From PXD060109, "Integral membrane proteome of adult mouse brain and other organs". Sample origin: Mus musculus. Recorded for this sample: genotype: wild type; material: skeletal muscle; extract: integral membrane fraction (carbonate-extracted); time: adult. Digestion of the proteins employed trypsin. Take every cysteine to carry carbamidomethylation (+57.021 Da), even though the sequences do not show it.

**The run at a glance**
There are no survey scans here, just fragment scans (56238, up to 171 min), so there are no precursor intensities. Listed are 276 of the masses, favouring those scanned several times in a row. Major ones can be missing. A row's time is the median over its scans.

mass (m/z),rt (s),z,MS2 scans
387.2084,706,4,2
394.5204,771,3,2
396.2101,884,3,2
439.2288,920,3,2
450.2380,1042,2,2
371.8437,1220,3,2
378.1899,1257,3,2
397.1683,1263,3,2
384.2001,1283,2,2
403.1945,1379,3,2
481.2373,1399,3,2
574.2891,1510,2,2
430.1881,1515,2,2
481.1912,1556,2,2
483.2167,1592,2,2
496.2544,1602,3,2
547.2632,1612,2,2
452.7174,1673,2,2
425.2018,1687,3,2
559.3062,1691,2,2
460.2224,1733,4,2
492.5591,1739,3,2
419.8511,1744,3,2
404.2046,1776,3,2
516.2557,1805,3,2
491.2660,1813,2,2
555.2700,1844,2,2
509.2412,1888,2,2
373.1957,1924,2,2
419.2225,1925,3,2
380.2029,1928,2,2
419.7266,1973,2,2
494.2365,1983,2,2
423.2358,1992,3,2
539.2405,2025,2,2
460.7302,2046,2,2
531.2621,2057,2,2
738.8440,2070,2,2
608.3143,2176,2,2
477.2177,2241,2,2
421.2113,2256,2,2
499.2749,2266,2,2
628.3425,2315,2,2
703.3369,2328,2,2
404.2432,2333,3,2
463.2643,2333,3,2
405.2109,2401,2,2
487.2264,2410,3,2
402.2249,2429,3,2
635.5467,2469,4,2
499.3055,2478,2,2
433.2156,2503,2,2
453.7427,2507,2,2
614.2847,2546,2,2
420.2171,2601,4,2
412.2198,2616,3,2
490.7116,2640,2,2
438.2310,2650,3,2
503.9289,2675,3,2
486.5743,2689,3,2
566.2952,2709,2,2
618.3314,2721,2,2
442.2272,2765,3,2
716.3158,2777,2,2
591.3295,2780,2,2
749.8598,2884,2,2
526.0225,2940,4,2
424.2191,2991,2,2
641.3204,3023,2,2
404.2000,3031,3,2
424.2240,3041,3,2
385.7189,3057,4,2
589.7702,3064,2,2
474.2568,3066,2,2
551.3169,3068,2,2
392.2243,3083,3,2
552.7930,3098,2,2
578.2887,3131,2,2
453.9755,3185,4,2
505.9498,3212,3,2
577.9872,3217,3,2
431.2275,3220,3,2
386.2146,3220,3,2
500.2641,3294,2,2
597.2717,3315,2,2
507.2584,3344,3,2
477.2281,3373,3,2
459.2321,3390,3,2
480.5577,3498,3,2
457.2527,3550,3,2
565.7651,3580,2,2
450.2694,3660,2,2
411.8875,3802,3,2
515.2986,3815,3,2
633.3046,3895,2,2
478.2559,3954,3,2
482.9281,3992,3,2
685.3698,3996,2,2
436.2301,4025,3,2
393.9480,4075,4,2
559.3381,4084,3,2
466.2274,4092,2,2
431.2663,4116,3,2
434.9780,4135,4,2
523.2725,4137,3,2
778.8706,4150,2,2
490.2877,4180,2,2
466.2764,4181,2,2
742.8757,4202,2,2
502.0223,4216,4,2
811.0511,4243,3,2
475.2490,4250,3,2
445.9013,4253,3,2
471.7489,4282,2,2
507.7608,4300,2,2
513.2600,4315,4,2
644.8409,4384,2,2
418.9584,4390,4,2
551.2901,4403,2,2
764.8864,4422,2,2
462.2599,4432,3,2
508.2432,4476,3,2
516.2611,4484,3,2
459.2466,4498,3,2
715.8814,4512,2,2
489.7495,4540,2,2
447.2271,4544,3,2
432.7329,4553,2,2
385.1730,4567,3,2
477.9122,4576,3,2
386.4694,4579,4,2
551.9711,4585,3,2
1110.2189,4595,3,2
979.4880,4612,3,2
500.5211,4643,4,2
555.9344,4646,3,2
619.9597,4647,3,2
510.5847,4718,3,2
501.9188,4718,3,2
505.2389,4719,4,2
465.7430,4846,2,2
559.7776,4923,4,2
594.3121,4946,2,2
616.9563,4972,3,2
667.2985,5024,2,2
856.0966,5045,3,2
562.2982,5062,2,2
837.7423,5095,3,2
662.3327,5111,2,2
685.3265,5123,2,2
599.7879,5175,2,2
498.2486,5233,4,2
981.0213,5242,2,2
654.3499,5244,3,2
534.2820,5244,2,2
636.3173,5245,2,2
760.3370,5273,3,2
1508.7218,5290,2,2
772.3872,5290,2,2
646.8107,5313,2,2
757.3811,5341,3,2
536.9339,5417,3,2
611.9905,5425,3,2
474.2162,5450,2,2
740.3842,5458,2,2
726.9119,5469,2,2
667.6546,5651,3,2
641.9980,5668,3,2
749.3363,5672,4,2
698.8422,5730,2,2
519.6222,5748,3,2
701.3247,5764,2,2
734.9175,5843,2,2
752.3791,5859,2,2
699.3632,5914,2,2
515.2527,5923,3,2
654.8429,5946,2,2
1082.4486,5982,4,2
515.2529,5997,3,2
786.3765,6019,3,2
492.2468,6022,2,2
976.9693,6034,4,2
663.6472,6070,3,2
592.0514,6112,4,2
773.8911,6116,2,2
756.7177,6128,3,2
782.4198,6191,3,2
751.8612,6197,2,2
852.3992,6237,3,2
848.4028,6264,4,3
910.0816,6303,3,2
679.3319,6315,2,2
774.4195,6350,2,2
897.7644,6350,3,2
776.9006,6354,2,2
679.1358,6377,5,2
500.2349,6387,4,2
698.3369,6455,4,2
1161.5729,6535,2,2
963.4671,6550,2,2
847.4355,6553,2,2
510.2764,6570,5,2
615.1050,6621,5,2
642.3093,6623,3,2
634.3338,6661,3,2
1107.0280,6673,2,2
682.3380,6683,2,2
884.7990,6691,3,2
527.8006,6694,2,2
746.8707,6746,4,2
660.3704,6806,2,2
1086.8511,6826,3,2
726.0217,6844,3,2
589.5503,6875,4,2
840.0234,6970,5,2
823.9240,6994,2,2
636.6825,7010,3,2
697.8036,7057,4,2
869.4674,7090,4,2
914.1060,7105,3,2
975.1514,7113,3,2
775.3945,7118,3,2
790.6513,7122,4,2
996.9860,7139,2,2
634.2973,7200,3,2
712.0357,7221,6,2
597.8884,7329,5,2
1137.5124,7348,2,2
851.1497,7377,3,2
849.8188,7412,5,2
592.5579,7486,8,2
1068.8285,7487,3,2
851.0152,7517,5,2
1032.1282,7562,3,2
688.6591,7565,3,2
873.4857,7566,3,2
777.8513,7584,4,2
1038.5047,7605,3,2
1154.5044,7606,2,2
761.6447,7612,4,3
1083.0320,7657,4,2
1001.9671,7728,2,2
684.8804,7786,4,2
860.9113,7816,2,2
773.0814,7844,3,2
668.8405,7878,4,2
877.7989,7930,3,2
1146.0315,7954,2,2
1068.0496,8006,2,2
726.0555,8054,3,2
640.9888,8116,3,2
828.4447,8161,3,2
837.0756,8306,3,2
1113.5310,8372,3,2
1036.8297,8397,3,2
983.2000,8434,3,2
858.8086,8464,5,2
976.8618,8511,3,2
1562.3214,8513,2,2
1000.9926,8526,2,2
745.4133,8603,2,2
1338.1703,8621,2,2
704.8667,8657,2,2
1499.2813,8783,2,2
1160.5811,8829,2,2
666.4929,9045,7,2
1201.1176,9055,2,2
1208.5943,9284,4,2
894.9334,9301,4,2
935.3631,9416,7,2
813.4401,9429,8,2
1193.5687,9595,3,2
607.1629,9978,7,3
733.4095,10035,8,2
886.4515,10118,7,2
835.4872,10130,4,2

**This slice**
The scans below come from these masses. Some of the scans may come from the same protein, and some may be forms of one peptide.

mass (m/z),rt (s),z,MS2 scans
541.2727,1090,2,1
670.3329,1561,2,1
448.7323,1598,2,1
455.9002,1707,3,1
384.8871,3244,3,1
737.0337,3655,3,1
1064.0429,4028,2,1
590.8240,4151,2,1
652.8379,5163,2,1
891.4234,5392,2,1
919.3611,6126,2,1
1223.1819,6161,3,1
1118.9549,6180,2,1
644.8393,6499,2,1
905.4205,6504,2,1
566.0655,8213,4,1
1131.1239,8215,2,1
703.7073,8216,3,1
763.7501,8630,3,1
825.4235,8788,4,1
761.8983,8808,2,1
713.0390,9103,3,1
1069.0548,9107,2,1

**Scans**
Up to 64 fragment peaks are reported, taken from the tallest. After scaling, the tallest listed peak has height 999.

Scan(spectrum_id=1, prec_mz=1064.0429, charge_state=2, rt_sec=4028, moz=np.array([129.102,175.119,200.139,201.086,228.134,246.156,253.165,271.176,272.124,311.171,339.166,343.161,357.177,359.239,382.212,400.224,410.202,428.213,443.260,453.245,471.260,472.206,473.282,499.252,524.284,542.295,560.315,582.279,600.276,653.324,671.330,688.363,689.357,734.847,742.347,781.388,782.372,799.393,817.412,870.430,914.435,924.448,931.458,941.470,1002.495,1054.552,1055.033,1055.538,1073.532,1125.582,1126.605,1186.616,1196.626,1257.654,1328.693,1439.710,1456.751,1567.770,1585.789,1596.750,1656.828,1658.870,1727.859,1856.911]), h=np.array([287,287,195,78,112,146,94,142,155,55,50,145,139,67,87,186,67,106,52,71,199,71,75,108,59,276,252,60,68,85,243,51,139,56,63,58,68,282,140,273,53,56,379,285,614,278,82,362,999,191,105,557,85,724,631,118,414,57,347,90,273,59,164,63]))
Peak annotations: 175.119 (y1) | 246.156 (y2) | 359.239 (y3) | 473.282 (y4) | 560.315 (y5) | 689.357 (y6) | 817.412 (y7) | 931.458 (y8) | 1002.495 (y9) | 1073.532 (y10) | 1186.616 (y11) | 1257.654 (y12) | 1328.693 (y13) | 1456.751 (y14) | 1585.789 (y15) | 1656.828 (y16) | 1727.859 (y17) | 1856.911 (y18) | 200.139 (b2) | 271.176 (b3) | 471.260 (b5) | 542.295 (b6) | 671.330 (b7) | 799.393 (b8) | 870.430 (b9) | 941.470 (b10) | 1054.552 (b11) | 1125.582 (b12) | 1196.626 (b13) | 1567.770 (b16) | 914.435 (y8-NH3) | 1439.710 (y14-NH3) | 253.165 (b3-H2O) | 382.212 (b4-H2O) | 453.245 (b5-H2O) | 524.284 (b6-H2O) | 653.324 (b7-H2O) | 781.388 (b8-H2O) | 782.372 (b8-NH3) | 924.448 (b10-NH3) | 443.260 (a5) | 1055.033 (precursor-H2O²⁺) | 1055.538 (precursor-NH3²⁺) | 201.086 (internal-AE) | 228.134 (internal-NI) | 272.124 (internal-AEA) | 343.161 (internal-AEAA)
First choice: AKAEAAEQAALAANQESNIAR
Assignment confidence: 99%
Could also be: nothing close
Protein: Junctophilin-2 (Jph2, Q9ET78)

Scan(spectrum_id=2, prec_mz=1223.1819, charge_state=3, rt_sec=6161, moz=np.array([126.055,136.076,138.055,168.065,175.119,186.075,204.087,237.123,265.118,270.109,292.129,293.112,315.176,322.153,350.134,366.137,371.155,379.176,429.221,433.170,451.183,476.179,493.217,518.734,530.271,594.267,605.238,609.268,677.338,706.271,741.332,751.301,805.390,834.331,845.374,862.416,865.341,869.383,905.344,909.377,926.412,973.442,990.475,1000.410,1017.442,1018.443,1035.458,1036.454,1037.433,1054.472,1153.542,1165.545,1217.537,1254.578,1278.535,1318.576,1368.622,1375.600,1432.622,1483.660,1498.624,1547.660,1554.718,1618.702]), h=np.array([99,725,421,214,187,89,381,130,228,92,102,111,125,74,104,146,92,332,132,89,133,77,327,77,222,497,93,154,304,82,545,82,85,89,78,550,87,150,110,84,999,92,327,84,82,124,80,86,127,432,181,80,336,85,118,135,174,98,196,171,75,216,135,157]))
Peak annotations: 175.119 (y1) | 322.153 (y2) | 379.176 (y3) | 493.217 (y4) | 594.267 (y5) | 741.332 (y6) | 869.383 (y7) | 926.412 (y8) | 1054.472 (y9) | 1217.537 (y10) | 609.268 (y10²⁺) | 1318.576 (y11) | 1375.600 (y12) | 1432.622 (y13) | 1547.660 (y14) | 1618.702 (y15) | 293.112 (b2) | 350.134 (b3) | 451.183 (b4) | 751.301 (b6) | 865.341 (b7) | 1035.458 (b9) | 1278.535 (b11) | 1498.624 (b13) | 315.176 (y3-CH4SO) | 429.221 (y4-CH4SO) | 677.338 (y6-CH4SO) | 805.390 (y7-CH4SO) | 862.416 (y8-CH4SO) | 909.377 (y8-NH3) | 990.475 (y9-CH4SO) | 1036.454 (y9-H2O) | 1037.433 (y9-NH3) | 518.734 (y9-H2O²⁺) | 1153.542 (y10-CH4SO) | 1254.578 (y11-CH4SO) | 1368.622 (y13-CH4SO) | 1483.660 (y14-CH4SO) | 433.170 (b4-H2O) | 905.344 (b8-NH3) | 1017.442 (b9-H2O) | 265.118 (a2) | 292.129 (internal-YQ) | 136.076 (Imm-Y)
First choice: YEGTWNNGLQDGYGTETYADGGTYQGQFTNGM[Oxidation]R
Assignment confidence: 99%
Could also be: nothing close
Protein: Junctophilin-2 (Jph2, Q9ET78)

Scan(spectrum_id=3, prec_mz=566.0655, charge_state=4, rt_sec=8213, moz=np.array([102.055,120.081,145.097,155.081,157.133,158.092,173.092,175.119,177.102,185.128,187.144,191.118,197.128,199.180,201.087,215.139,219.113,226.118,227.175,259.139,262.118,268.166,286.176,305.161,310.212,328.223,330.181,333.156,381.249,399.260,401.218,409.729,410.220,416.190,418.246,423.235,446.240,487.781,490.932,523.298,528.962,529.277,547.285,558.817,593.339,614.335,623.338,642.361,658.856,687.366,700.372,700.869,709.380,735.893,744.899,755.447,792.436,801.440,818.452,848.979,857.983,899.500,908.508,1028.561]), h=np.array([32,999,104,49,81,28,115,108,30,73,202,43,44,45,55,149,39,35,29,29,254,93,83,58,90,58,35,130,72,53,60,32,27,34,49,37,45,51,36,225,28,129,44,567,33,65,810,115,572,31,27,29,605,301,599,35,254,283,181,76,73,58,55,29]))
Peak annotations: 175.119 (y1) | 423.235 (y3) | 593.339 (y5) | 818.452 (y7) | 409.729 (y7²⁺) | 487.781 (y8²⁺) | 523.298 (y9²⁺) | 558.817 (y10²⁺) | 623.338 (y11²⁺) | 658.856 (y12²⁺) | 709.380 (y13²⁺) | 744.899 (y14²⁺) | 801.440 (y15²⁺) | 857.983 (y16²⁺) | 908.508 (y17²⁺) | 262.118 (b3) | 333.156 (b4) | 446.240 (b5) | 547.285 (b6) | 158.092 (y1-NH3) | 259.139 (y2-NH3) | 401.218 (y7-NH3²⁺) | 1028.561 (y9-NH3) | 614.335 (y11-H2O²⁺) | 700.372 (y13-H2O²⁺) | 700.869 (y13-NH3²⁺) | 735.893 (y14-H2O²⁺) | 792.436 (y15-H2O²⁺) | 848.979 (y16-H2O²⁺) | 899.500 (y17-H2O²⁺) | 529.277 (b6-H2O) | 642.361 (b7-H2O) | 755.447 (b8-H2O) | 305.161 (a4) | 418.246 (a5) | 145.097 (internal-AT-CO) | 155.081 (internal-AT-H2O) | 157.133 (internal-AL-CO) | 173.092 (internal-AT) | 185.128 (internal-AL) | 187.144 (internal-LT-CO) | 191.118 (internal-FA-CO) | 197.128 (internal-LT-H2O) | 199.180 (internal-LL-CO) | 201.087 (internal-AE) | 215.139 (internal-LT) | 219.113 (internal-FA) | 226.118 (internal-PQ) | 227.175 (internal-LL) | 268.166 (internal-ALT-H2O) | 286.176 (internal-ALT) | 310.212 (internal-LTL-H2O) | 328.223 (internal-LTL) | 399.260 (internal-ALTL) | 102.055 (Imm-E) | 120.081 (Imm-F)
First choice: GGFALTLLATAEAARPQGLFTR
Assignment confidence: 99%
Could also be: nothing close
Protein: Junctophilin-2 (Jph2, Q9ET78)

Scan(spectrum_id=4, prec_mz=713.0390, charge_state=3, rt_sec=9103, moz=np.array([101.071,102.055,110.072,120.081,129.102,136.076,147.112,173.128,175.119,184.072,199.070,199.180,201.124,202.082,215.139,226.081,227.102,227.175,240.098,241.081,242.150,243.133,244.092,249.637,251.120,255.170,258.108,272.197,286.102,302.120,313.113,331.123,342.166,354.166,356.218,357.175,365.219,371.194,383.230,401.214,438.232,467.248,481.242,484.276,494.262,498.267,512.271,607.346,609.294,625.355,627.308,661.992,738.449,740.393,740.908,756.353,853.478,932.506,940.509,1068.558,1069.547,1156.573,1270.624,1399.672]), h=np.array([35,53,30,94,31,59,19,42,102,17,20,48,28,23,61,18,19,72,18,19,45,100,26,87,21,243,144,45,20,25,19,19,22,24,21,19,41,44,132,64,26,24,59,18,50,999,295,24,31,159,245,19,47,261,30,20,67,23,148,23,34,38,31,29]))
Peak annotations: 175.119 (y1) | 401.214 (y3) | 498.267 (y4) | 249.637 (y4²⁺) | 627.308 (y5) | 740.393 (y6) | 853.478 (y7) | 940.509 (y8) | 1069.547 (y9) | 1156.573 (y10) | 1270.624 (y11) | 1399.672 (y12) | 255.170 (b2) | 383.230 (b3) | 512.271 (b4) | 625.355 (b5) | 1068.558 (b9) | 481.242 (y4-NH3) | 609.294 (y5-H2O) | 365.219 (b3-H2O) | 494.262 (b4-H2O) | 607.346 (b5-H2O) | 227.175 (a2) | 484.276 (a4) | 173.128 (internal-SL-CO) | 184.072 (internal-NS-H2O) | 201.124 (internal-SL) | 202.082 (internal-NS) | 215.139 (internal-EI-CO) | 226.081 (internal-EN-H2O) | 227.102 (internal-EP) | 240.098 (internal-QE-H2O) | 242.150 (internal-LQ) | 243.133 (internal-EI) | 244.092 (internal-EN) | 258.108 (internal-QE) | 313.113 (internal-ENS-H2O) | 331.123 (internal-ENS) | 356.218 (internal-EIL) | 357.175 (internal-LEN) | 371.194 (internal-LQE) | 101.071 (Imm-Q) | 102.055 (Imm-E)
First choice: [Formyl]-LLQEILENSESLLEPPER
Assignment confidence: 80%
Could also be: nothing close
Protein: Junctophilin-2 (Jph2, Q9ET78), if the peptide is right

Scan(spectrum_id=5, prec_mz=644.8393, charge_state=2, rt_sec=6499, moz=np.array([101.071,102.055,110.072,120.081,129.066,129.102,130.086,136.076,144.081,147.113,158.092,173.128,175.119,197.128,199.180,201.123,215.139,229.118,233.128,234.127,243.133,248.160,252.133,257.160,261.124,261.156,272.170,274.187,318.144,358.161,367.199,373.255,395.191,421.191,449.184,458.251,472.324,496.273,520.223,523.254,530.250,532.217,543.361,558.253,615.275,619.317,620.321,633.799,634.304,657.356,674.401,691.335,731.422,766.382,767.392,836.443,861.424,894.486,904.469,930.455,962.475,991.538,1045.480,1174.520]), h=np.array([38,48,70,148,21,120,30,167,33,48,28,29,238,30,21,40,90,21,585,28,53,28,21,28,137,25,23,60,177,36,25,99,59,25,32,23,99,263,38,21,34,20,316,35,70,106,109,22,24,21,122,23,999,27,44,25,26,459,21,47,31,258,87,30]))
Peak annotations: 175.119 (y1) | 274.187 (y2) | 373.255 (y3) | 472.324 (y4) | 543.361 (y5) | 674.401 (y6) | 731.422 (y7) | 894.486 (y8) | 991.538 (y9) | 496.273 (y9²⁺) | 395.191 (b4) | 558.253 (b5) | 615.275 (b6) | 158.092 (y1-NH3) | 257.160 (y2-NH3) | 367.199 (a4) | 197.128 (internal-VP) | 233.128 (internal-PY-CO) | 261.124 (internal-PY) | 318.144 (internal-PYG) | 449.184 (internal-PYGM) | 520.223 (internal-PYGMA) | 101.071 (Imm-Q) | 136.076 (Imm-Y)
First choice: [Gln->pyro-Glu]-QSVPYGMAVVVR
Assignment confidence: 99%
Could also be: nothing close
Protein: Junctophilin-2 (Jph2, Q9ET78)

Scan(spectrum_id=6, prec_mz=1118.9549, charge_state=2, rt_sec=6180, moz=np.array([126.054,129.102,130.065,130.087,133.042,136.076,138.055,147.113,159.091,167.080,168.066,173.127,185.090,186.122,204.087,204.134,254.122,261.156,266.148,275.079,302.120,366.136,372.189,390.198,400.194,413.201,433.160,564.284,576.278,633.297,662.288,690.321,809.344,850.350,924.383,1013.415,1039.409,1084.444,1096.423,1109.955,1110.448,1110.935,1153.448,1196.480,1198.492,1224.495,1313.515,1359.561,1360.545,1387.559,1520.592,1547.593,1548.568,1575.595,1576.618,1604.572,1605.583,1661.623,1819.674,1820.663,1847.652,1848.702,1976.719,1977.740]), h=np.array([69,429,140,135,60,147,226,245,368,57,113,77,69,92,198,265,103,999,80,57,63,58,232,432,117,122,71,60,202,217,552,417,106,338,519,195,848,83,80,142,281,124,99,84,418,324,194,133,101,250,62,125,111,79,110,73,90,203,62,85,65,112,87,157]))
Peak annotations: 147.113 (y1) | 204.134 (y2) | 261.156 (y3) | 390.198 (y4) | 576.278 (y5) | 633.297 (y6) | 690.321 (y7) | 850.350 (y8) | 1013.415 (y9) | 1084.444 (y10) | 1198.492 (y12) | 1313.515 (y13) | 1575.595 (y15) | 400.194 (b4) | 662.288 (b6) | 924.383 (b8) | 1039.409 (b9) | 1096.423 (b10) | 1153.448 (b11) | 1224.495 (b12) | 1387.559 (b13) | 1547.593 (b14) | 1661.623 (b16) | 129.102 (y1-H2O) | 130.087 (y1-NH3) | 186.122 (y2-H2O) | 372.189 (y4-H2O) | 1820.663 (y17-NH3) | 1359.561 (a13) | 1109.955 (precursor-H2O²⁺) | 1110.448 (precursor-NH3²⁺) | 275.079 (internal-CGG) | 133.042 (Imm-C(cam)) | 136.076 (Imm-Y) | 159.091 (Imm-W)
First choice: [Acetyl]-SGGRFDFDDGGAYCGGWEGGK
Assignment confidence: 99%
Could also be: nothing close
Protein: Junctophilin-2 (Jph2, Q9ET78)

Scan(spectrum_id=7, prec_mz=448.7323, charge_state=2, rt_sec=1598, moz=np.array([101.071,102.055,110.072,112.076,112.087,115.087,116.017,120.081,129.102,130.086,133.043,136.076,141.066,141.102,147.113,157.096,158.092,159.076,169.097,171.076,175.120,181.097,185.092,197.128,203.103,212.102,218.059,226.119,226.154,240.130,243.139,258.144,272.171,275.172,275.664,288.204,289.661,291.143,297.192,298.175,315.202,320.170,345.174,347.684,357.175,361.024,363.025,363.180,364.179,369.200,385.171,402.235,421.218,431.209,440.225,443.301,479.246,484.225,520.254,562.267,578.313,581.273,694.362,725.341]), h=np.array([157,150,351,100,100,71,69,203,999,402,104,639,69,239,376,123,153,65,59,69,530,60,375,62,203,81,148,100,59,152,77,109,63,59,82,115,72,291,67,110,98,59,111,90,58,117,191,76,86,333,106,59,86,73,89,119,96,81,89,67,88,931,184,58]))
Peak annotations: 175.120 (y1) | 369.200 (y3) | 484.225 (y4) | 581.273 (y5) | 291.143 (y5²⁺) | 694.362 (y6) | 347.684 (y6²⁺) | 203.103 (b2) | 158.092 (y1-NH3) | 185.092 (b2-H2O) | 298.175 (b3-H2O) | 440.225 (precursor-NH3²⁺) | 110.072 (Imm-H) | 112.087 (Imm-R-NH3)
First choice: TTLPDGHR
Assignment confidence: 99%
Could also be: nothing close
Protein: Junctophilin-2 (Jph2, Q9ET78)

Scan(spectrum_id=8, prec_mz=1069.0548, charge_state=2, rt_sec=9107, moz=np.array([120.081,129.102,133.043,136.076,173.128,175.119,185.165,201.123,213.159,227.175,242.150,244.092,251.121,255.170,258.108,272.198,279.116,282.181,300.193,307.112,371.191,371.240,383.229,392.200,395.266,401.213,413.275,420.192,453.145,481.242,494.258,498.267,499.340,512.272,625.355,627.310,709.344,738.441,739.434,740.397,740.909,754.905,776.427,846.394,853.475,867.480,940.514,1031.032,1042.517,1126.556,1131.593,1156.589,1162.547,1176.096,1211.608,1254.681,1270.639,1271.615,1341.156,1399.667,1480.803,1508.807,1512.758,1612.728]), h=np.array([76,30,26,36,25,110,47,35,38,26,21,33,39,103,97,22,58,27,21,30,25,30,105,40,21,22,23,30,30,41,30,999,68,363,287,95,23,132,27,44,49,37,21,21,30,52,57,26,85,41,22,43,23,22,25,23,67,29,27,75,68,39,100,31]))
Peak annotations: 175.119 (y1) | 401.213 (y3) | 498.267 (y4) | 627.310 (y5) | 740.397 (y6) | 853.475 (y7) | 940.514 (y8) | 1156.589 (y10) | 1270.639 (y11) | 1399.667 (y12) | 1512.758 (y13) | 255.170 (b2) | 383.229 (b3) | 512.272 (b4) | 625.355 (b5) | 738.441 (b6) | 867.480 (b7) | 481.242 (y4-NH3) | 494.258 (b4-H2O) | 227.175 (a2) | 173.128 (internal-SL-CO) | 201.123 (internal-SL) | 242.150 (internal-LQ) | 244.092 (internal-EN) | 258.108 (internal-QE) | 371.191 (internal-LQE)
First choice: [Formyl]-LLQEILENSESLLEPPER
Assignment confidence: 90%
Could also be: nothing close
Protein: Junctophilin-2 (Jph2, Q9ET78)

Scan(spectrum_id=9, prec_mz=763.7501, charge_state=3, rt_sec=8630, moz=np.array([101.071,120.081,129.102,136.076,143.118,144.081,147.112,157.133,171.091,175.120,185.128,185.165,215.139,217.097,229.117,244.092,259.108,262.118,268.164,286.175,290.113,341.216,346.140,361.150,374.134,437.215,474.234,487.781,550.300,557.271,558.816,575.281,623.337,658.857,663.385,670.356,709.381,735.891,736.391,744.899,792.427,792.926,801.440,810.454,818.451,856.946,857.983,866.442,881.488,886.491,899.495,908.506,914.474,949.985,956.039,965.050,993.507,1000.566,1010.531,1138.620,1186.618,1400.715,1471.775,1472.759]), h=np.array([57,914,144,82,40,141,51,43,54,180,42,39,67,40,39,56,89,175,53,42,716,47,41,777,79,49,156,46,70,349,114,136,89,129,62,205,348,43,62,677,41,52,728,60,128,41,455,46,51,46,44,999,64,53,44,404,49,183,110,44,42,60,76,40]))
Against scan 3, the neutral mass is about 28.00 Da heavier. Recurring here: scan 3's y8²⁺, y10²⁺, y11²⁺, y12²⁺, y13²⁺, y14²⁺, y16²⁺ and y17²⁺. Shifted by that mass: scan 3's b3 to 290.113, b4 to 361.150, b5 to 474.234, b6 to 575.281.
Peak annotations: 175.120 (y1) | 818.451 (y7) | 487.781 (y8²⁺) | 558.816 (y10²⁺) | 623.337 (y11²⁺) | 658.857 (y12²⁺) | 709.381 (y13²⁺) | 744.899 (y14²⁺) | 857.983 (y16²⁺) | 908.506 (y17²⁺) | 965.050 (y18²⁺) | 1000.566 (y19²⁺) | 290.113 (b3) | 361.150 (b4) | 474.234 (b5) | 575.281 (b6) | 736.391 (b15²⁺) | 550.300 (y10-NH3²⁺) | 1400.715 (y13-NH3) | 735.891 (y14-H2O²⁺) | 792.926 (y15-NH3²⁺) | 899.495 (y17-H2O²⁺) | 956.039 (y18-H2O²⁺) | 557.271 (b6-H2O) | 670.356 (b7-H2O) | 262.118 (a3) | 157.133 (internal-AL-CO) | 185.128 (internal-AL) | 215.139 (internal-LT) | 268.164 (internal-ALT-H2O) | 286.175 (internal-ALT) | 101.071 (Imm-Q) | 120.081 (Imm-F)
First choice: [Formyl]-GGFALTLLATAEAARPQGLFTR
Assignment confidence: 85%
Could also be: nothing close
Protein: Junctophilin-2 (Jph2, Q9ET78)

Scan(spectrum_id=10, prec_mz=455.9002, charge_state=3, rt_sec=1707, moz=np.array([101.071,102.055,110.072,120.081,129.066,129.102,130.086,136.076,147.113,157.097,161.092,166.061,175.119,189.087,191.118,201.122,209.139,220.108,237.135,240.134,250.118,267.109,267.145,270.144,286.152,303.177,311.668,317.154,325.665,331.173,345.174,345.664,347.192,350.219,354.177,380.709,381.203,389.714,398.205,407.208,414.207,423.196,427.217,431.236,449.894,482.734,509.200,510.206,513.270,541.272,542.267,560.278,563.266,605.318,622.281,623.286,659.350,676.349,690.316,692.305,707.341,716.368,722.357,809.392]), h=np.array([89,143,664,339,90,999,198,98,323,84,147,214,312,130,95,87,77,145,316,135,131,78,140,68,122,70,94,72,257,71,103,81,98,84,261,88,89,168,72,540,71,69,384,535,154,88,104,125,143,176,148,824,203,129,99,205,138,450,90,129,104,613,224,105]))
Peak annotations: 175.119 (y1) | 303.177 (y2) | 431.236 (y4) | 560.278 (y5) | 659.350 (y6) | 716.368 (y7) | 427.217 (y8²⁺) | 541.272 (y10²⁺) | 605.318 (y11²⁺) | 513.270 (b4) | 325.665 (b5²⁺) | 707.341 (b6) | 354.177 (b6²⁺) | 286.152 (y2-NH3) | 414.207 (y4-NH3) | 542.267 (y5-H2O) | 482.734 (y9-H2O²⁺) | 267.145 (b2-H2O) | 317.154 (b5-NH3²⁺) | 690.316 (b6-NH3) | 345.174 (b6-H2O²⁺) | 345.664 (b6-NH3²⁺) | 129.066 (a1) | 449.894 (precursor-H2O³⁺) | 129.102 (internal-GV-CO) | 157.097 (internal-GV) | 267.109 (internal-EH) | 423.196 (internal-VEHG) | 101.071 (Imm-Q) | 102.055 (Imm-E) | 110.072 (Imm-H)
First choice: [Formyl]-QKVEHGVEGAQR
Assignment confidence: 90%
Could also be: nothing close
Protein: Junctophilin-2 (Jph2, Q9ET78)

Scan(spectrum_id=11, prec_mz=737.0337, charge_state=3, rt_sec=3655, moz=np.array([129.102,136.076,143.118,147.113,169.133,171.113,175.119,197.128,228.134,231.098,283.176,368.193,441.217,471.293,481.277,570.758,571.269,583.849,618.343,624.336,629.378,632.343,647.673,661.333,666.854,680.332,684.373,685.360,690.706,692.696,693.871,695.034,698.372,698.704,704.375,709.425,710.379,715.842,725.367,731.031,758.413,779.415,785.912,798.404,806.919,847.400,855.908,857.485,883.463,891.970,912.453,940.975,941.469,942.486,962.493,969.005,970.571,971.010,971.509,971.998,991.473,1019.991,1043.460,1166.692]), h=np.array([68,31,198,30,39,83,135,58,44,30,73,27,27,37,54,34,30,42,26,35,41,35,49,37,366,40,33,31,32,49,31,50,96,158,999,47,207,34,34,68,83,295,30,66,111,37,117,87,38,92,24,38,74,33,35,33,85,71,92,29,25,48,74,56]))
Peak annotations: 175.119 (y1) | 441.217 (y3) | 779.415 (y6) | 855.908 (y13²⁺) | 912.453 (y14²⁺) | 991.473 (y16²⁺) | 1019.991 (y17²⁺) | 680.332 (y17³⁺) | 171.113 (b2) | 228.134 (b3) | 632.343 (b12²⁺) | 715.842 (b13²⁺) | 693.871 (y11-H3PO4²⁺) | 806.919 (y13-H3PO4²⁺) | 847.400 (y13-NH3²⁺) | 891.970 (y15-H3PO4²⁺) | 942.486 (y16-H3PO4²⁺) | 971.010 (y17-H3PO4²⁺) | 368.193 (b5-H2O) | 481.277 (b6-H2O) | 666.854 (b13-H3PO4²⁺) | 969.005 (b18-H3PO4²⁺) | 143.118 (a2) | 704.375 (precursor-H3PO4³⁺) | 731.031 (precursor-H2O³⁺) | 971.509 (y17-H3PO4²⁺ iso1)
First choice: GLGTGLPERPRES[Phospho]PQLHER
Assignment confidence: 99%
Could also be: nothing close
Protein: Junctophilin-2 (Jph2, Q9ET78)

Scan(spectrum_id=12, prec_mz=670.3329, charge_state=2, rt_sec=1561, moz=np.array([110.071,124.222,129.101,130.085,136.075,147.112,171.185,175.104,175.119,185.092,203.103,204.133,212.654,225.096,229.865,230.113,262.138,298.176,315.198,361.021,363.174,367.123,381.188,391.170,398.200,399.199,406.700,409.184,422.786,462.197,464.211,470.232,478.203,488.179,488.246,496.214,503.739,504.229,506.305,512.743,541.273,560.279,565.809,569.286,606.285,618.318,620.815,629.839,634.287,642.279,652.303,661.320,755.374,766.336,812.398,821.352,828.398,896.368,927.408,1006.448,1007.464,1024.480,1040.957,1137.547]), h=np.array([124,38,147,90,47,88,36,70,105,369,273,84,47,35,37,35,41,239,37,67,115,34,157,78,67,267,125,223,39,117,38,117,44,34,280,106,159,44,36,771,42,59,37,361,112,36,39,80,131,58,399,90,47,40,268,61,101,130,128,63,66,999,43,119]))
Compared with scan 7, this peptide measures about 443.20 Da heavier. The peaks in common include that scan's b2. Moved by the same mass, divided by the ion's charge: scan 7's y1 to 618.318 (y5 here), y3 to 812.398 (y7 here), y5 to 1024.480 (y9 here), y5²⁺ to 512.743 (y9²⁺ here), y6 to 1137.547 (y10 here).
Peak annotations: 147.112 (y1) | 204.133 (y2) | 618.318 (y5) | 755.374 (y6) | 812.398 (y7) | 406.700 (y7²⁺) | 464.211 (y8²⁺) | 1024.480 (y9) | 512.743 (y9²⁺) | 1137.547 (y10) | 569.286 (y10²⁺) | 203.103 (b2) | 129.101 (y1-H2O) | 130.085 (y1-NH3) | 1007.464 (y9-NH3) | 503.739 (y9-H2O²⁺) | 504.229 (y9-NH3²⁺) | 560.279 (y10-H2O²⁺) | 185.092 (b2-H2O) | 298.176 (b3-H2O) | 661.320 (precursor-H2O²⁺) | 110.071 (Imm-H)
First choice: TTLPDGHREEGK
Assignment confidence: 99%
Could also be: nothing close
Protein: Junctophilin-2 (Jph2, Q9ET78)

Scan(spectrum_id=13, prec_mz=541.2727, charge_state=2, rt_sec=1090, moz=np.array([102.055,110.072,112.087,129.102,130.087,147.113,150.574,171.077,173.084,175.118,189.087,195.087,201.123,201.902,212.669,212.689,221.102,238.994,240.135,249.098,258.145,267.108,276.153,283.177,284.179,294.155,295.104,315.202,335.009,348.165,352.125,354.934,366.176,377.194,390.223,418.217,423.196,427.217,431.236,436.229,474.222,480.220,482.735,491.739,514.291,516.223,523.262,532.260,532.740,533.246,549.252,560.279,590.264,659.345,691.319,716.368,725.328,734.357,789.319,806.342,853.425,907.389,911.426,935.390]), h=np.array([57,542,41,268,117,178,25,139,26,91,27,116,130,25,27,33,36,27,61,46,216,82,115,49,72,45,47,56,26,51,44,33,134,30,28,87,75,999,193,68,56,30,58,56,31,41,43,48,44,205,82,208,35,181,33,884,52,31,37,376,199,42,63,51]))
Compared with scan 10, the neutral mass is about 284.15 Da lighter. Recurring here: scan 10's y1, y4, y5, y6, y7 and y8²⁺. Moved by the same mass: that scan's b6 to 423.196 (b4 here).
Peak annotations: 175.118 (y1) | 431.236 (y4) | 560.279 (y5) | 659.345 (y6) | 716.368 (y7) | 853.425 (y8) | 427.217 (y8²⁺) | 491.739 (y9²⁺) | 366.176 (b3) | 423.196 (b4) | 482.735 (y9-H2O²⁺) | 348.165 (b3-H2O) | 201.123 (a2) | 195.087 (internal-HG) | 249.098 (internal-EH-H2O) | 267.108 (internal-EH) | 294.155 (internal-HGV) | 102.055 (Imm-E) | 110.072 (Imm-H) | 112.087 (Imm-R-NH3)
First choice: VEHGVEGAQR
Assignment confidence: 99%
Could also be: nothing close
Protein: Junctophilin-2 (Jph2, Q9ET78)

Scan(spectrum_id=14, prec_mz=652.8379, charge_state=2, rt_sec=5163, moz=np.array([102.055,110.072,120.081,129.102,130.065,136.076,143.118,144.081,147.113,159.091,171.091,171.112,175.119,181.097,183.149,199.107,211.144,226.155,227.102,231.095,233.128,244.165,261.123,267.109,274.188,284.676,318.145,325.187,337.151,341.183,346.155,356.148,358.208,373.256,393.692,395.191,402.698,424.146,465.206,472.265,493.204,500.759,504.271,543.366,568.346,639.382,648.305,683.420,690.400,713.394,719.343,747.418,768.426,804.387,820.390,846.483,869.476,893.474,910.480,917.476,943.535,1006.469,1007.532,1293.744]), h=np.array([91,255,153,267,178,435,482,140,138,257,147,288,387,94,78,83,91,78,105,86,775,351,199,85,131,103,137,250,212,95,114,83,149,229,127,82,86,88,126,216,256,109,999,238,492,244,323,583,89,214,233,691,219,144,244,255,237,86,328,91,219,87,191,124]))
Relative to scan 5, the neutral mass is about 16.00 Da heavier. The peaks in common include scan 5's b4, y1, y2, y3 and y5. Shifted by that mass, divided by the ion's charge: that scan's y6 to 690.400, y7 to 747.418, y8 to 910.480, y9 to 1007.532, y9²⁺ to 504.271.
Peak annotations: 175.119 (y1) | 274.188 (y2) | 373.256 (y3) | 543.366 (y5) | 690.400 (y6) | 747.418 (y7) | 910.480 (y8) | 1007.532 (y9) | 504.271 (y9²⁺) | 395.191 (b4) | 683.420 (y7-CH4SO) | 846.483 (y8-CH4SO) | 943.535 (y9-CH4SO) | 318.145 (internal-PYG) | 136.076 (Imm-Y)
First choice: [Gln->pyro-Glu]-QSVPYGM[Oxidation]AVVVR
Assignment confidence: 99%
Could also be: nothing close
Protein: Junctophilin-2 (Jph2, Q9ET78)
Probably mixed in: VAPEEHPTLLTEAPLNPK (3+, m/z 652.69): 147.113 (y1) | 171.112 (b2) | 244.165 (y2) | 358.208 (y3) | 568.346 (y5) | 639.382 (y6) | 768.426 (y7) | 869.476 (y8) | 1293.744 (y12)

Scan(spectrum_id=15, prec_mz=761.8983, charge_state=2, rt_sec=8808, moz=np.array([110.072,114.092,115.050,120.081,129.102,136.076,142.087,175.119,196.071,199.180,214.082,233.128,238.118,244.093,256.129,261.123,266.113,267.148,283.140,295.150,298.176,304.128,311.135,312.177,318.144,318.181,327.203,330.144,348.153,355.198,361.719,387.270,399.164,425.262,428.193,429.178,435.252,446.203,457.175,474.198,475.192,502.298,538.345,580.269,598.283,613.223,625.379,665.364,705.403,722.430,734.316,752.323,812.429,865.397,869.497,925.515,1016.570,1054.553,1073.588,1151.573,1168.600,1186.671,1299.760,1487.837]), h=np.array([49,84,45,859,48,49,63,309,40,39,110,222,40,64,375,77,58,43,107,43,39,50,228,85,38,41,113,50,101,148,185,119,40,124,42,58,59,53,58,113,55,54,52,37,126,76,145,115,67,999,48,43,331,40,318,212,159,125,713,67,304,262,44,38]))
Peak annotations: 175.119 (y1) | 387.270 (y3) | 502.298 (y4) | 665.364 (y5) | 812.429 (y6) | 925.515 (y7) | 1054.553 (y8) | 1168.600 (y9) | 142.087 (b1) | 256.129 (b2) | 355.198 (b3) | 598.283 (b5) | 1151.573 (y9-NH3) | 238.118 (b2-H2O) | 580.269 (b5-H2O) | 114.092 (a1) | 327.203 (a3) | 120.081 (Imm-F) | 136.076 (Imm-Y)
First choice: [Formyl]-INVNEIFYDLVR
Assignment confidence: 85%
Could also be: nothing close
Protein: Ras-related protein Rap-1b (Rap1b, Q99JI6) (or a close relative)

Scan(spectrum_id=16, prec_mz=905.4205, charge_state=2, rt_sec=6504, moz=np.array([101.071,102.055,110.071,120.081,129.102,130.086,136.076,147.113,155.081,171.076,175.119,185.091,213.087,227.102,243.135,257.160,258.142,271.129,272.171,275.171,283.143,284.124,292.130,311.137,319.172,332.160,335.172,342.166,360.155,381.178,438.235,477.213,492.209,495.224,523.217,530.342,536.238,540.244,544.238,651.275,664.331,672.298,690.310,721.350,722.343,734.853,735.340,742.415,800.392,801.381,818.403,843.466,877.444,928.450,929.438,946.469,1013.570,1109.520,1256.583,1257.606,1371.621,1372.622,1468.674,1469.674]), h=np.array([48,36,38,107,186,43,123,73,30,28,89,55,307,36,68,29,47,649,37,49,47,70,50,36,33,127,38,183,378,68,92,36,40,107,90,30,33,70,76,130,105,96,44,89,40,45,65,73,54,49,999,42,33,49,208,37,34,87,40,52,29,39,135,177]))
Peak annotations: 147.113 (y1) | 275.171 (y2) | 438.235 (y3) | 664.331 (y5) | 721.350 (y6) | 818.403 (y7) | 946.469 (y8) | 1109.520 (y9) | 1256.583 (y10) | 1371.621 (y11) | 1468.674 (y12) | 271.129 (b2) | 342.166 (b3) | 129.102 (y1-H2O) | 130.086 (y1-NH3) | 257.160 (y2-H2O) | 258.142 (y2-NH3) | 800.392 (y7-H2O) | 801.381 (y7-NH3) | 928.450 (y8-H2O) | 929.438 (y8-NH3) | 536.238 (b5-H2O) | 243.135 (a2) | 155.081 (internal-PG) | 185.091 (internal-PD-CO) | 213.087 (internal-PD) | 227.102 (internal-PE) | 283.143 (internal-FY-CO) | 284.124 (internal-APD) | 292.130 (internal-YQ) | 311.137 (internal-FY) | 360.155 (internal-PDF) | 381.178 (internal-PGPE) | 523.217 (internal-PDFY) | 544.238 (internal-PGPEY) | 651.275 (internal-PDFYQ) | 672.298 (internal-PGPEYQ) | 101.071 (Imm-Q) | 102.055 (Imm-E) | 120.081 (Imm-F) | 136.076 (Imm-Y) | 1372.622 (y11 iso1) | 1469.674 (y12 iso1)
First choice: [Formyl]-ELAPDFYQPGPEYQK
Assignment confidence: 90%
Could also be: nothing close
Protein: Junctophilin-2 (Jph2, Q9ET78)

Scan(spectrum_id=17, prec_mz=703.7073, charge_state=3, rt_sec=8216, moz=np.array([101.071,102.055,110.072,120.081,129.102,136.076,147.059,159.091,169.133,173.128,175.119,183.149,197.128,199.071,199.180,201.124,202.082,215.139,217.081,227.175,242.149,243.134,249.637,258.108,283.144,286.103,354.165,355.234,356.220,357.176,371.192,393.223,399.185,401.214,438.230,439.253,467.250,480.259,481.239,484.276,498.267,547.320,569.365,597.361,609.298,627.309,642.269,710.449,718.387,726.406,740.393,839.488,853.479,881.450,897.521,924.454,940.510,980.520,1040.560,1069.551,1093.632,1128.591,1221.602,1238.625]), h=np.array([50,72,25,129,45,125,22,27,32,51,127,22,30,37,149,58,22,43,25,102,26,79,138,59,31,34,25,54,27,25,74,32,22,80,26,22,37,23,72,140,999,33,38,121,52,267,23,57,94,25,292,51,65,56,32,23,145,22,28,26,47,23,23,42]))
Against scan 8, the neutral mass is about 27.99 Da lighter. The peaks in common include that scan's y1, y3, y4, y5, y6, y7 and y8. Moved by the same mass: that scan's b2 to 227.175, b3 to 355.234, b4 to 484.276, b5 to 597.361, b6 to 710.449.
Peak annotations: 175.119 (y1) | 401.214 (y3) | 498.267 (y4) | 249.637 (y4²⁺) | 627.309 (y5) | 740.393 (y6) | 853.479 (y7) | 940.510 (y8) | 1069.551 (y9) | 227.175 (b2) | 355.234 (b3) | 484.276 (b4) | 597.361 (b5) | 710.449 (b6) | 839.488 (b7) | 1040.560 (b9) | 480.259 (y4-H2O) | 481.239 (y4-NH3) | 609.298 (y5-H2O) | 467.250 (b4-NH3) | 1238.625 (b11-H2O) | 199.180 (a2) | 569.365 (a5) | 173.128 (internal-SL-CO) | 199.071 (internal-SE-H2O) | 201.124 (internal-SL) | 202.082 (internal-NS) | 215.139 (internal-EI-CO) | 217.081 (internal-SE) | 242.149 (internal-LQ) | 243.134 (internal-EI) | 258.108 (internal-QE) | 356.220 (internal-EIL) | 357.176 (internal-LEN) | 371.192 (internal-LQE) | 101.071 (Imm-Q) | 102.055 (Imm-E)
First choice: LLQEILENSESLLEPPER
Assignment confidence: 99%
Could also be: nothing close
Protein: Junctophilin-2 (Jph2, Q9ET78)

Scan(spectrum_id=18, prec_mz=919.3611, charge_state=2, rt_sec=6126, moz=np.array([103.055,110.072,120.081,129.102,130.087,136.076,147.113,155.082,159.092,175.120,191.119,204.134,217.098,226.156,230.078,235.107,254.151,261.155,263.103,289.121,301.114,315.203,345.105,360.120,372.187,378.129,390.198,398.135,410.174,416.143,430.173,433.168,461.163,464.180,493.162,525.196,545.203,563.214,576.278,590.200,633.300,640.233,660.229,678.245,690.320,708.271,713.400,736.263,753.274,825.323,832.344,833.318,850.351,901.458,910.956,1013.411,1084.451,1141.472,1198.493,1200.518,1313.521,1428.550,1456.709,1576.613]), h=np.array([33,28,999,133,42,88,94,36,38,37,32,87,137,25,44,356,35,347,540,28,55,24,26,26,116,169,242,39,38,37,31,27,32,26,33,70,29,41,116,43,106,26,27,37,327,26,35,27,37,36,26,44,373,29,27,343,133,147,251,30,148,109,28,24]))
Compared with scan 6, the neutral mass is about 399.19 Da lighter. Recurring here: that scan's y5, y6, y7, y8, y9, y10, y12 and y13. Moved by the same mass: scan 6's b6 to 263.103 (b2 here), b8 to 525.196 (b4 here).
Peak annotations: 147.113 (y1) | 204.134 (y2) | 261.155 (y3) | 390.198 (y4) | 576.278 (y5) | 633.300 (y6) | 690.320 (y7) | 850.351 (y8) | 1013.411 (y9) | 1084.451 (y10) | 1141.472 (y11) | 1198.493 (y12) | 1313.521 (y13) | 1428.550 (y14) | 263.103 (b2) | 410.174 (b3) | 525.196 (b4) | 129.102 (y1-H2O) | 130.087 (y1-NH3) | 372.187 (y4-H2O) | 832.344 (y8-H2O) | 833.318 (y8-NH3) | 736.263 (b7-H2O) | 235.107 (a2) | 230.078 (internal-DGG) | 301.114 (internal-DGGA) | 345.105 (internal-DDGG) | 378.129 (internal-DFD) | 430.173 (internal-GGWE) | 461.163 (internal-CGGW) | 120.081 (Imm-F) | 136.076 (Imm-Y) | 159.092 (Imm-W)
First choice: FDFDDGGAYCGGWEGGK
Assignment confidence: 99%
Could also be: nothing close
Protein: Junctophilin-2 (Jph2, Q9ET78)

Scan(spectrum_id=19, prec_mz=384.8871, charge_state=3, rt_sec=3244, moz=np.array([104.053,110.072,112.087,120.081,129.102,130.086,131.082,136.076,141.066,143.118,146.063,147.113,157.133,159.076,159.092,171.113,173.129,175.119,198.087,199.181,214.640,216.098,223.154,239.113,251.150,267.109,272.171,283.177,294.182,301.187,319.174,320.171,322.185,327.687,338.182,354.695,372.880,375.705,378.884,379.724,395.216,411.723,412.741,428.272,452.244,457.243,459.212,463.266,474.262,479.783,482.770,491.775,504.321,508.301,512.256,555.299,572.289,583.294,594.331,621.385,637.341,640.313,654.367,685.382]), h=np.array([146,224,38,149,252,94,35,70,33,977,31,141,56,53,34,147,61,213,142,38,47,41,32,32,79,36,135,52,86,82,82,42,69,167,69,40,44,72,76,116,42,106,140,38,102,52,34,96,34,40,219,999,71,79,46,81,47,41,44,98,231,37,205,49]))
Compared with scan 11, the neutral mass is about 1056.44 Da lighter. Shared peaks include that scan's b2 and y1. Moved by the same mass, divided by the ion's charge: that scan's y13²⁺ to 327.687 (y5²⁺ here), y17²⁺ to 491.775 (y9²⁺ here).
Peak annotations: 175.119 (y1) | 272.171 (y2) | 428.272 (y3) | 214.640 (y3²⁺) | 654.367 (y5) | 327.687 (y5²⁺) | 412.741 (y7²⁺) | 463.266 (y8²⁺) | 491.775 (y9²⁺) | 171.113 (b2) | 637.341 (y5-NH3) | 319.174 (y5-NH3²⁺) | 482.770 (y9-H2O²⁺) | 143.118 (a2) | 378.884 (precursor-H2O³⁺) | 131.082 (internal-GT-CO) | 141.066 (internal-GT-H2O) | 159.076 (internal-GT) | 198.087 (internal-GTG-H2O) | 216.098 (internal-GTG) | 112.087 (Imm-R-NH3)
First choice: GLGTGLPERPR
Assignment confidence: 99%
Could also be: nothing close
Protein: Junctophilin-2 (Jph2, Q9ET78)

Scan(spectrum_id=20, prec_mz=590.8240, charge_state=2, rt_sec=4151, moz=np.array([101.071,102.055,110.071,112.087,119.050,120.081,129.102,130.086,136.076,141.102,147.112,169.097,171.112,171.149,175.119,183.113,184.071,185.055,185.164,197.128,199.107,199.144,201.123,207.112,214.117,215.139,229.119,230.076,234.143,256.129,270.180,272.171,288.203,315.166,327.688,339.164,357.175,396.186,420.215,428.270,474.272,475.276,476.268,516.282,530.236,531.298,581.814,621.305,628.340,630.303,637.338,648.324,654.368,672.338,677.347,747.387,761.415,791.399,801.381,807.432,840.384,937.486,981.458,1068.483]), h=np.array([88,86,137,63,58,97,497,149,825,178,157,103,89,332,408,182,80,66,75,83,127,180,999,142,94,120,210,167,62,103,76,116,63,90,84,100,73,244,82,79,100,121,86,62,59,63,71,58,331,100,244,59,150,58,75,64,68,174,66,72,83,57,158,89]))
Relative to scan 19, this peptide measures about 27.99 Da heavier. The peaks in common include that scan's y1, y2, y3, y5 and y5²⁺. Moved by the same mass: that scan's b2 to 199.107.
Peak annotations: 175.119 (y1) | 272.171 (y2) | 428.270 (y3) | 654.368 (y5) | 327.688 (y5²⁺) | 199.107 (b2) | 256.129 (b3) | 357.175 (b4) | 637.338 (y5-NH3) | 339.164 (b4-H2O) | 396.186 (b5-H2O) | 171.112 (a2) | 581.814 (precursor-H2O²⁺) | 102.055 (Imm-E) | 112.087 (Imm-R-NH3)
First choice: [Formyl]-GLGTGLPERPR
Assignment confidence: 85%
Could also be: nothing close
Protein: Junctophilin-2 (Jph2, Q9ET78)

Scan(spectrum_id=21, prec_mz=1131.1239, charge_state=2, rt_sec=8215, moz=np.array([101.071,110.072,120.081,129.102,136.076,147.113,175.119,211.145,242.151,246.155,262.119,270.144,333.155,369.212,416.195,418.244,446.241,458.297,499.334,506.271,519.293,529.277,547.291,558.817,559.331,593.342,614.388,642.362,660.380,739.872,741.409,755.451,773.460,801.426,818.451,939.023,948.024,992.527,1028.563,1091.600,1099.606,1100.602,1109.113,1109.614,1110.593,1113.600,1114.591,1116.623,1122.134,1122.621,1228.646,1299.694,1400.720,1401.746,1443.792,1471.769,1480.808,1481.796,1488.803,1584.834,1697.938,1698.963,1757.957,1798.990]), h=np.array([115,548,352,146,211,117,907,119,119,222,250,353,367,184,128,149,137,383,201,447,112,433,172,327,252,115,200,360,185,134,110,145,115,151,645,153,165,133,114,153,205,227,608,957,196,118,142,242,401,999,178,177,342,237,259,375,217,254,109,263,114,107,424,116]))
Same neutral mass as scan 3, at another charge and at about the same time. Recurring here: scan 3's b3, b4, b5, b6, y1, y5, y7 and y15²⁺.
Peak annotations: 175.119 (y1) | 593.342 (y5) | 818.451 (y7) | 1116.623 (y10) | 1488.803 (y14) | 801.426 (y15²⁺) | 262.119 (b3) | 333.155 (b4) | 446.241 (b5) | 547.291 (b6) | 660.380 (b7) | 773.460 (b8) | 1443.792 (b15) | 519.293 (y4-NH3) | 1028.563 (y9-NH3) | 1099.606 (y10-NH3) | 1228.646 (y11-NH3) | 1299.694 (y12-NH3) | 1400.720 (y13-NH3) | 1471.769 (y14-NH3) | 1584.834 (y15-NH3) | 1697.938 (y16-NH3) | 1798.990 (y17-NH3) | 529.277 (b6-H2O) | 642.362 (b7-H2O) | 755.451 (b8-H2O) | 418.244 (a5) | 1122.134 (precursor-H2O²⁺) | 1122.621 (precursor-NH3²⁺) | 101.071 (Imm-Q) | 120.081 (Imm-F) | 1100.602 (y10-NH3 iso1)
First choice: GGFALTLLATAEAARPQGLFTR
Assignment confidence: 90%
Could also be: nothing close
Protein: Junctophilin-2 (Jph2, Q9ET78)

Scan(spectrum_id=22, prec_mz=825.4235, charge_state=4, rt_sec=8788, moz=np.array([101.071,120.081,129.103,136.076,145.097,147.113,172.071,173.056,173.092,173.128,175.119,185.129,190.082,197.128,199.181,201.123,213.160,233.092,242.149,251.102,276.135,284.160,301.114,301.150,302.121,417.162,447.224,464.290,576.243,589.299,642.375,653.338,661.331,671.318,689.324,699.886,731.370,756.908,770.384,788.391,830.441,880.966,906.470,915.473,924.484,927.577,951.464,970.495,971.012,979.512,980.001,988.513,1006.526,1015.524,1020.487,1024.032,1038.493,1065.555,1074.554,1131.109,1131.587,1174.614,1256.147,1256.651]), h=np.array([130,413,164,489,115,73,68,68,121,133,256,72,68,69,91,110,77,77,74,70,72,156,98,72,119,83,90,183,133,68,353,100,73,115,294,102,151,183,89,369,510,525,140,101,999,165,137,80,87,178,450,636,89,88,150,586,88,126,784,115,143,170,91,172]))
Peak annotations: 175.119 (y1) | 927.577 (y7) | 464.290 (y7²⁺) | 642.375 (y10²⁺) | 699.886 (y11²⁺) | 756.908 (y12²⁺) | 830.441 (y13²⁺) | 880.966 (y14²⁺) | 924.484 (y15²⁺) | 988.513 (y16²⁺) | 1024.032 (y17²⁺) | 1074.554 (y18²⁺) | 1131.109 (y19²⁺) | 1174.614 (y20²⁺) | 1256.147 (y21²⁺) | 173.056 (b2) | 301.114 (b3) | 576.243 (b6) | 689.324 (b7) | 788.391 (b8) | 951.464 (b9) | 1038.493 (b10) | 915.473 (y15-H2O²⁺) | 979.512 (y16-H2O²⁺) | 980.001 (y16-NH3²⁺) | 1015.524 (y17-NH3²⁺) | 1065.555 (y18-H2O²⁺) | 671.318 (b7-H2O) | 770.384 (b8-H2O) | 1020.487 (b10-H2O) | 661.331 (a7) | 145.097 (internal-TA-CO) | 173.092 (internal-TA) | 173.128 (internal-SI-CO) | 185.129 (internal-AL) | 201.123 (internal-SI) | 213.160 (internal-LV) | 233.092 (internal-YS-H2O) | 242.149 (internal-LQ) | 251.102 (internal-YS) | 276.135 (internal-GFA) | 301.150 (internal-TAQ) | 101.071 (Imm-Q) | 120.081 (Imm-F) | 136.076 (Imm-Y) | 1256.651 (y21²⁺ iso1)
First choice: N[Deamidated]GQGFALVYSITAQSTFNDLQDLREQILR
Assignment confidence: 98%
Could also be: nothing close
Protein: Ras-related protein Rap-1b (Rap1b, Q99JI6) (or a close relative)

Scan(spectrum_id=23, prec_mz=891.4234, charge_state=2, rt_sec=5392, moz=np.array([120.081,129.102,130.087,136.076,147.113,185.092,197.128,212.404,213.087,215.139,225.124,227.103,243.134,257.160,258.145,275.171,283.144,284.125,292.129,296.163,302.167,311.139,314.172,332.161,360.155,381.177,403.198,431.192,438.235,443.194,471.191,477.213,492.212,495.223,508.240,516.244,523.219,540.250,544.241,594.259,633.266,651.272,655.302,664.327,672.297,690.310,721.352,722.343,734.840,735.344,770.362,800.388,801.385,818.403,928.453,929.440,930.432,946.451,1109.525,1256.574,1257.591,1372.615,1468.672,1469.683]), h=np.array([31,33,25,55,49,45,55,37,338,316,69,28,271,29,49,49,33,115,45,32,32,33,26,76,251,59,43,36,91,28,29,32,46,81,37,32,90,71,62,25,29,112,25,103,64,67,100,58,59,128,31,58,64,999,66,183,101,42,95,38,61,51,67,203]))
Relative to scan 16, this peptide measures about 27.99 Da lighter. Recurring here: scan 16's y1, y2, y3, y5, y6, y7, y9 and y12. Moved by the same mass: scan 16's b2 to 243.134, b3 to 314.172.
Peak annotations: 147.113 (y1) | 275.171 (y2) | 438.235 (y3) | 664.327 (y5) | 721.352 (y6) | 818.403 (y7) | 1109.525 (y9) | 1468.672 (y12) | 734.840 (y12²⁺) | 770.362 (y13²⁺) | 243.134 (b2) | 314.172 (b3) | 129.102 (y1-H2O) | 130.087 (y1-NH3) | 257.160 (y2-H2O) | 258.145 (y2-NH3) | 800.388 (y7-H2O) | 801.385 (y7-NH3) | 928.453 (y8-H2O) | 929.440 (y8-NH3) | 225.124 (b2-H2O) | 296.163 (b3-H2O) | 508.240 (b5-H2O) | 655.302 (b6-H2O) | 215.139 (a2) | 185.092 (internal-PD-CO) | 213.087 (internal-PD) | 227.103 (internal-PE) | 283.144 (internal-FY-CO) | 284.125 (internal-APD) | 292.129 (internal-YQ) | 311.139 (internal-FY) | 360.155 (internal-PDF) | 381.177 (internal-PGPE) | 431.192 (internal-APDF) | 523.219 (internal-PDFY) | 544.241 (internal-PGPEY) | 672.297 (internal-PGPEYQ) | 120.081 (Imm-F) | 136.076 (Imm-Y)
First choice: ELAPDFYQPGPEYQK
Assignment confidence: 99%
Could also be: nothing close
Protein: Junctophilin-2 (Jph2, Q9ET78)

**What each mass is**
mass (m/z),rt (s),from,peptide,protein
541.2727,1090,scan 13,VEHGVEGAQR,Jph2
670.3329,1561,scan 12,TTLPDGHREEGK,Jph2
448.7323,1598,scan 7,TTLPDGHR,Jph2
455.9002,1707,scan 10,[Formyl]-QKVEHGVEGAQR,Jph2
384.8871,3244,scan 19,GLGTGLPERPR,Jph2
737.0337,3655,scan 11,GLGTGLPERPRES[Phospho]PQLHER,Jph2
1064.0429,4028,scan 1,AKAEAAEQAALAANQESNIAR,Jph2
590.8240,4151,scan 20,[Formyl]-GLGTGLPERPR,Jph2
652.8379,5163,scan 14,[Gln->pyro-Glu]-QSVPYGM[Oxidation]AVVVR,Jph2
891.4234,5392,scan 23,ELAPDFYQPGPEYQK,Jph2
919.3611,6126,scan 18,FDFDDGGAYCGGWEGGK,Jph2
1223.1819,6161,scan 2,YEGTWNNGLQDGYGTETYADGGTYQGQFTNGM[Oxidation]R,Jph2
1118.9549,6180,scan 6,[Acetyl]-SGGRFDFDDGGAYCGGWEGGK,Jph2
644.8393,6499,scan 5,[Gln->pyro-Glu]-QSVPYGMAVVVR,Jph2
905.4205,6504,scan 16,[Formyl]-ELAPDFYQPGPEYQK,Jph2
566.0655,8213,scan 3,GGFALTLLATAEAARPQGLFTR,Jph2
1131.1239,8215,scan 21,GGFALTLLATAEAARPQGLFTR,Jph2
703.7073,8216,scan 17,LLQEILENSESLLEPPER,Jph2
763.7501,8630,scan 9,[Formyl]-GGFALTLLATAEAARPQGLFTR,Jph2
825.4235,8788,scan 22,N[Deamidated]GQGFALVYSITAQSTFNDLQDLREQILR,Rap1b (or a close relative)
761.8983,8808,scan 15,[Formyl]-INVNEIFYDLVR,Rap1b (or a close relative)
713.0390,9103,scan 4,[Formyl]-LLQEILENSESLLEPPER (uncertain),"Jph2, if the peptide is right"
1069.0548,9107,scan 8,[Formyl]-LLQEILENSESLLEPPER,Jph2

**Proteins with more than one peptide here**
- Scans 1, 2, 3, 5, 6, 7, 8, 9, 10, 11, 12, 13, 14, 16, 17, 18, 19, 20, 21 and 23: 14 peptides of Junctophilin-2 (Jph2, Q9ET78). These scans cover residues 2-22, 106-138, 145-156, 195-216, 323-334, 358-369, 390-410, 415-429 and 432-468 of its 696 residues. Scan 4 may belong here too.
- Scans 15 and 22: 2 peptides of Ras-related protein Rap-1b (Rap1b, Q99JI6). These scans cover residues 74-102 and 152-163 of its 184 residues. Each could also come from a close relative.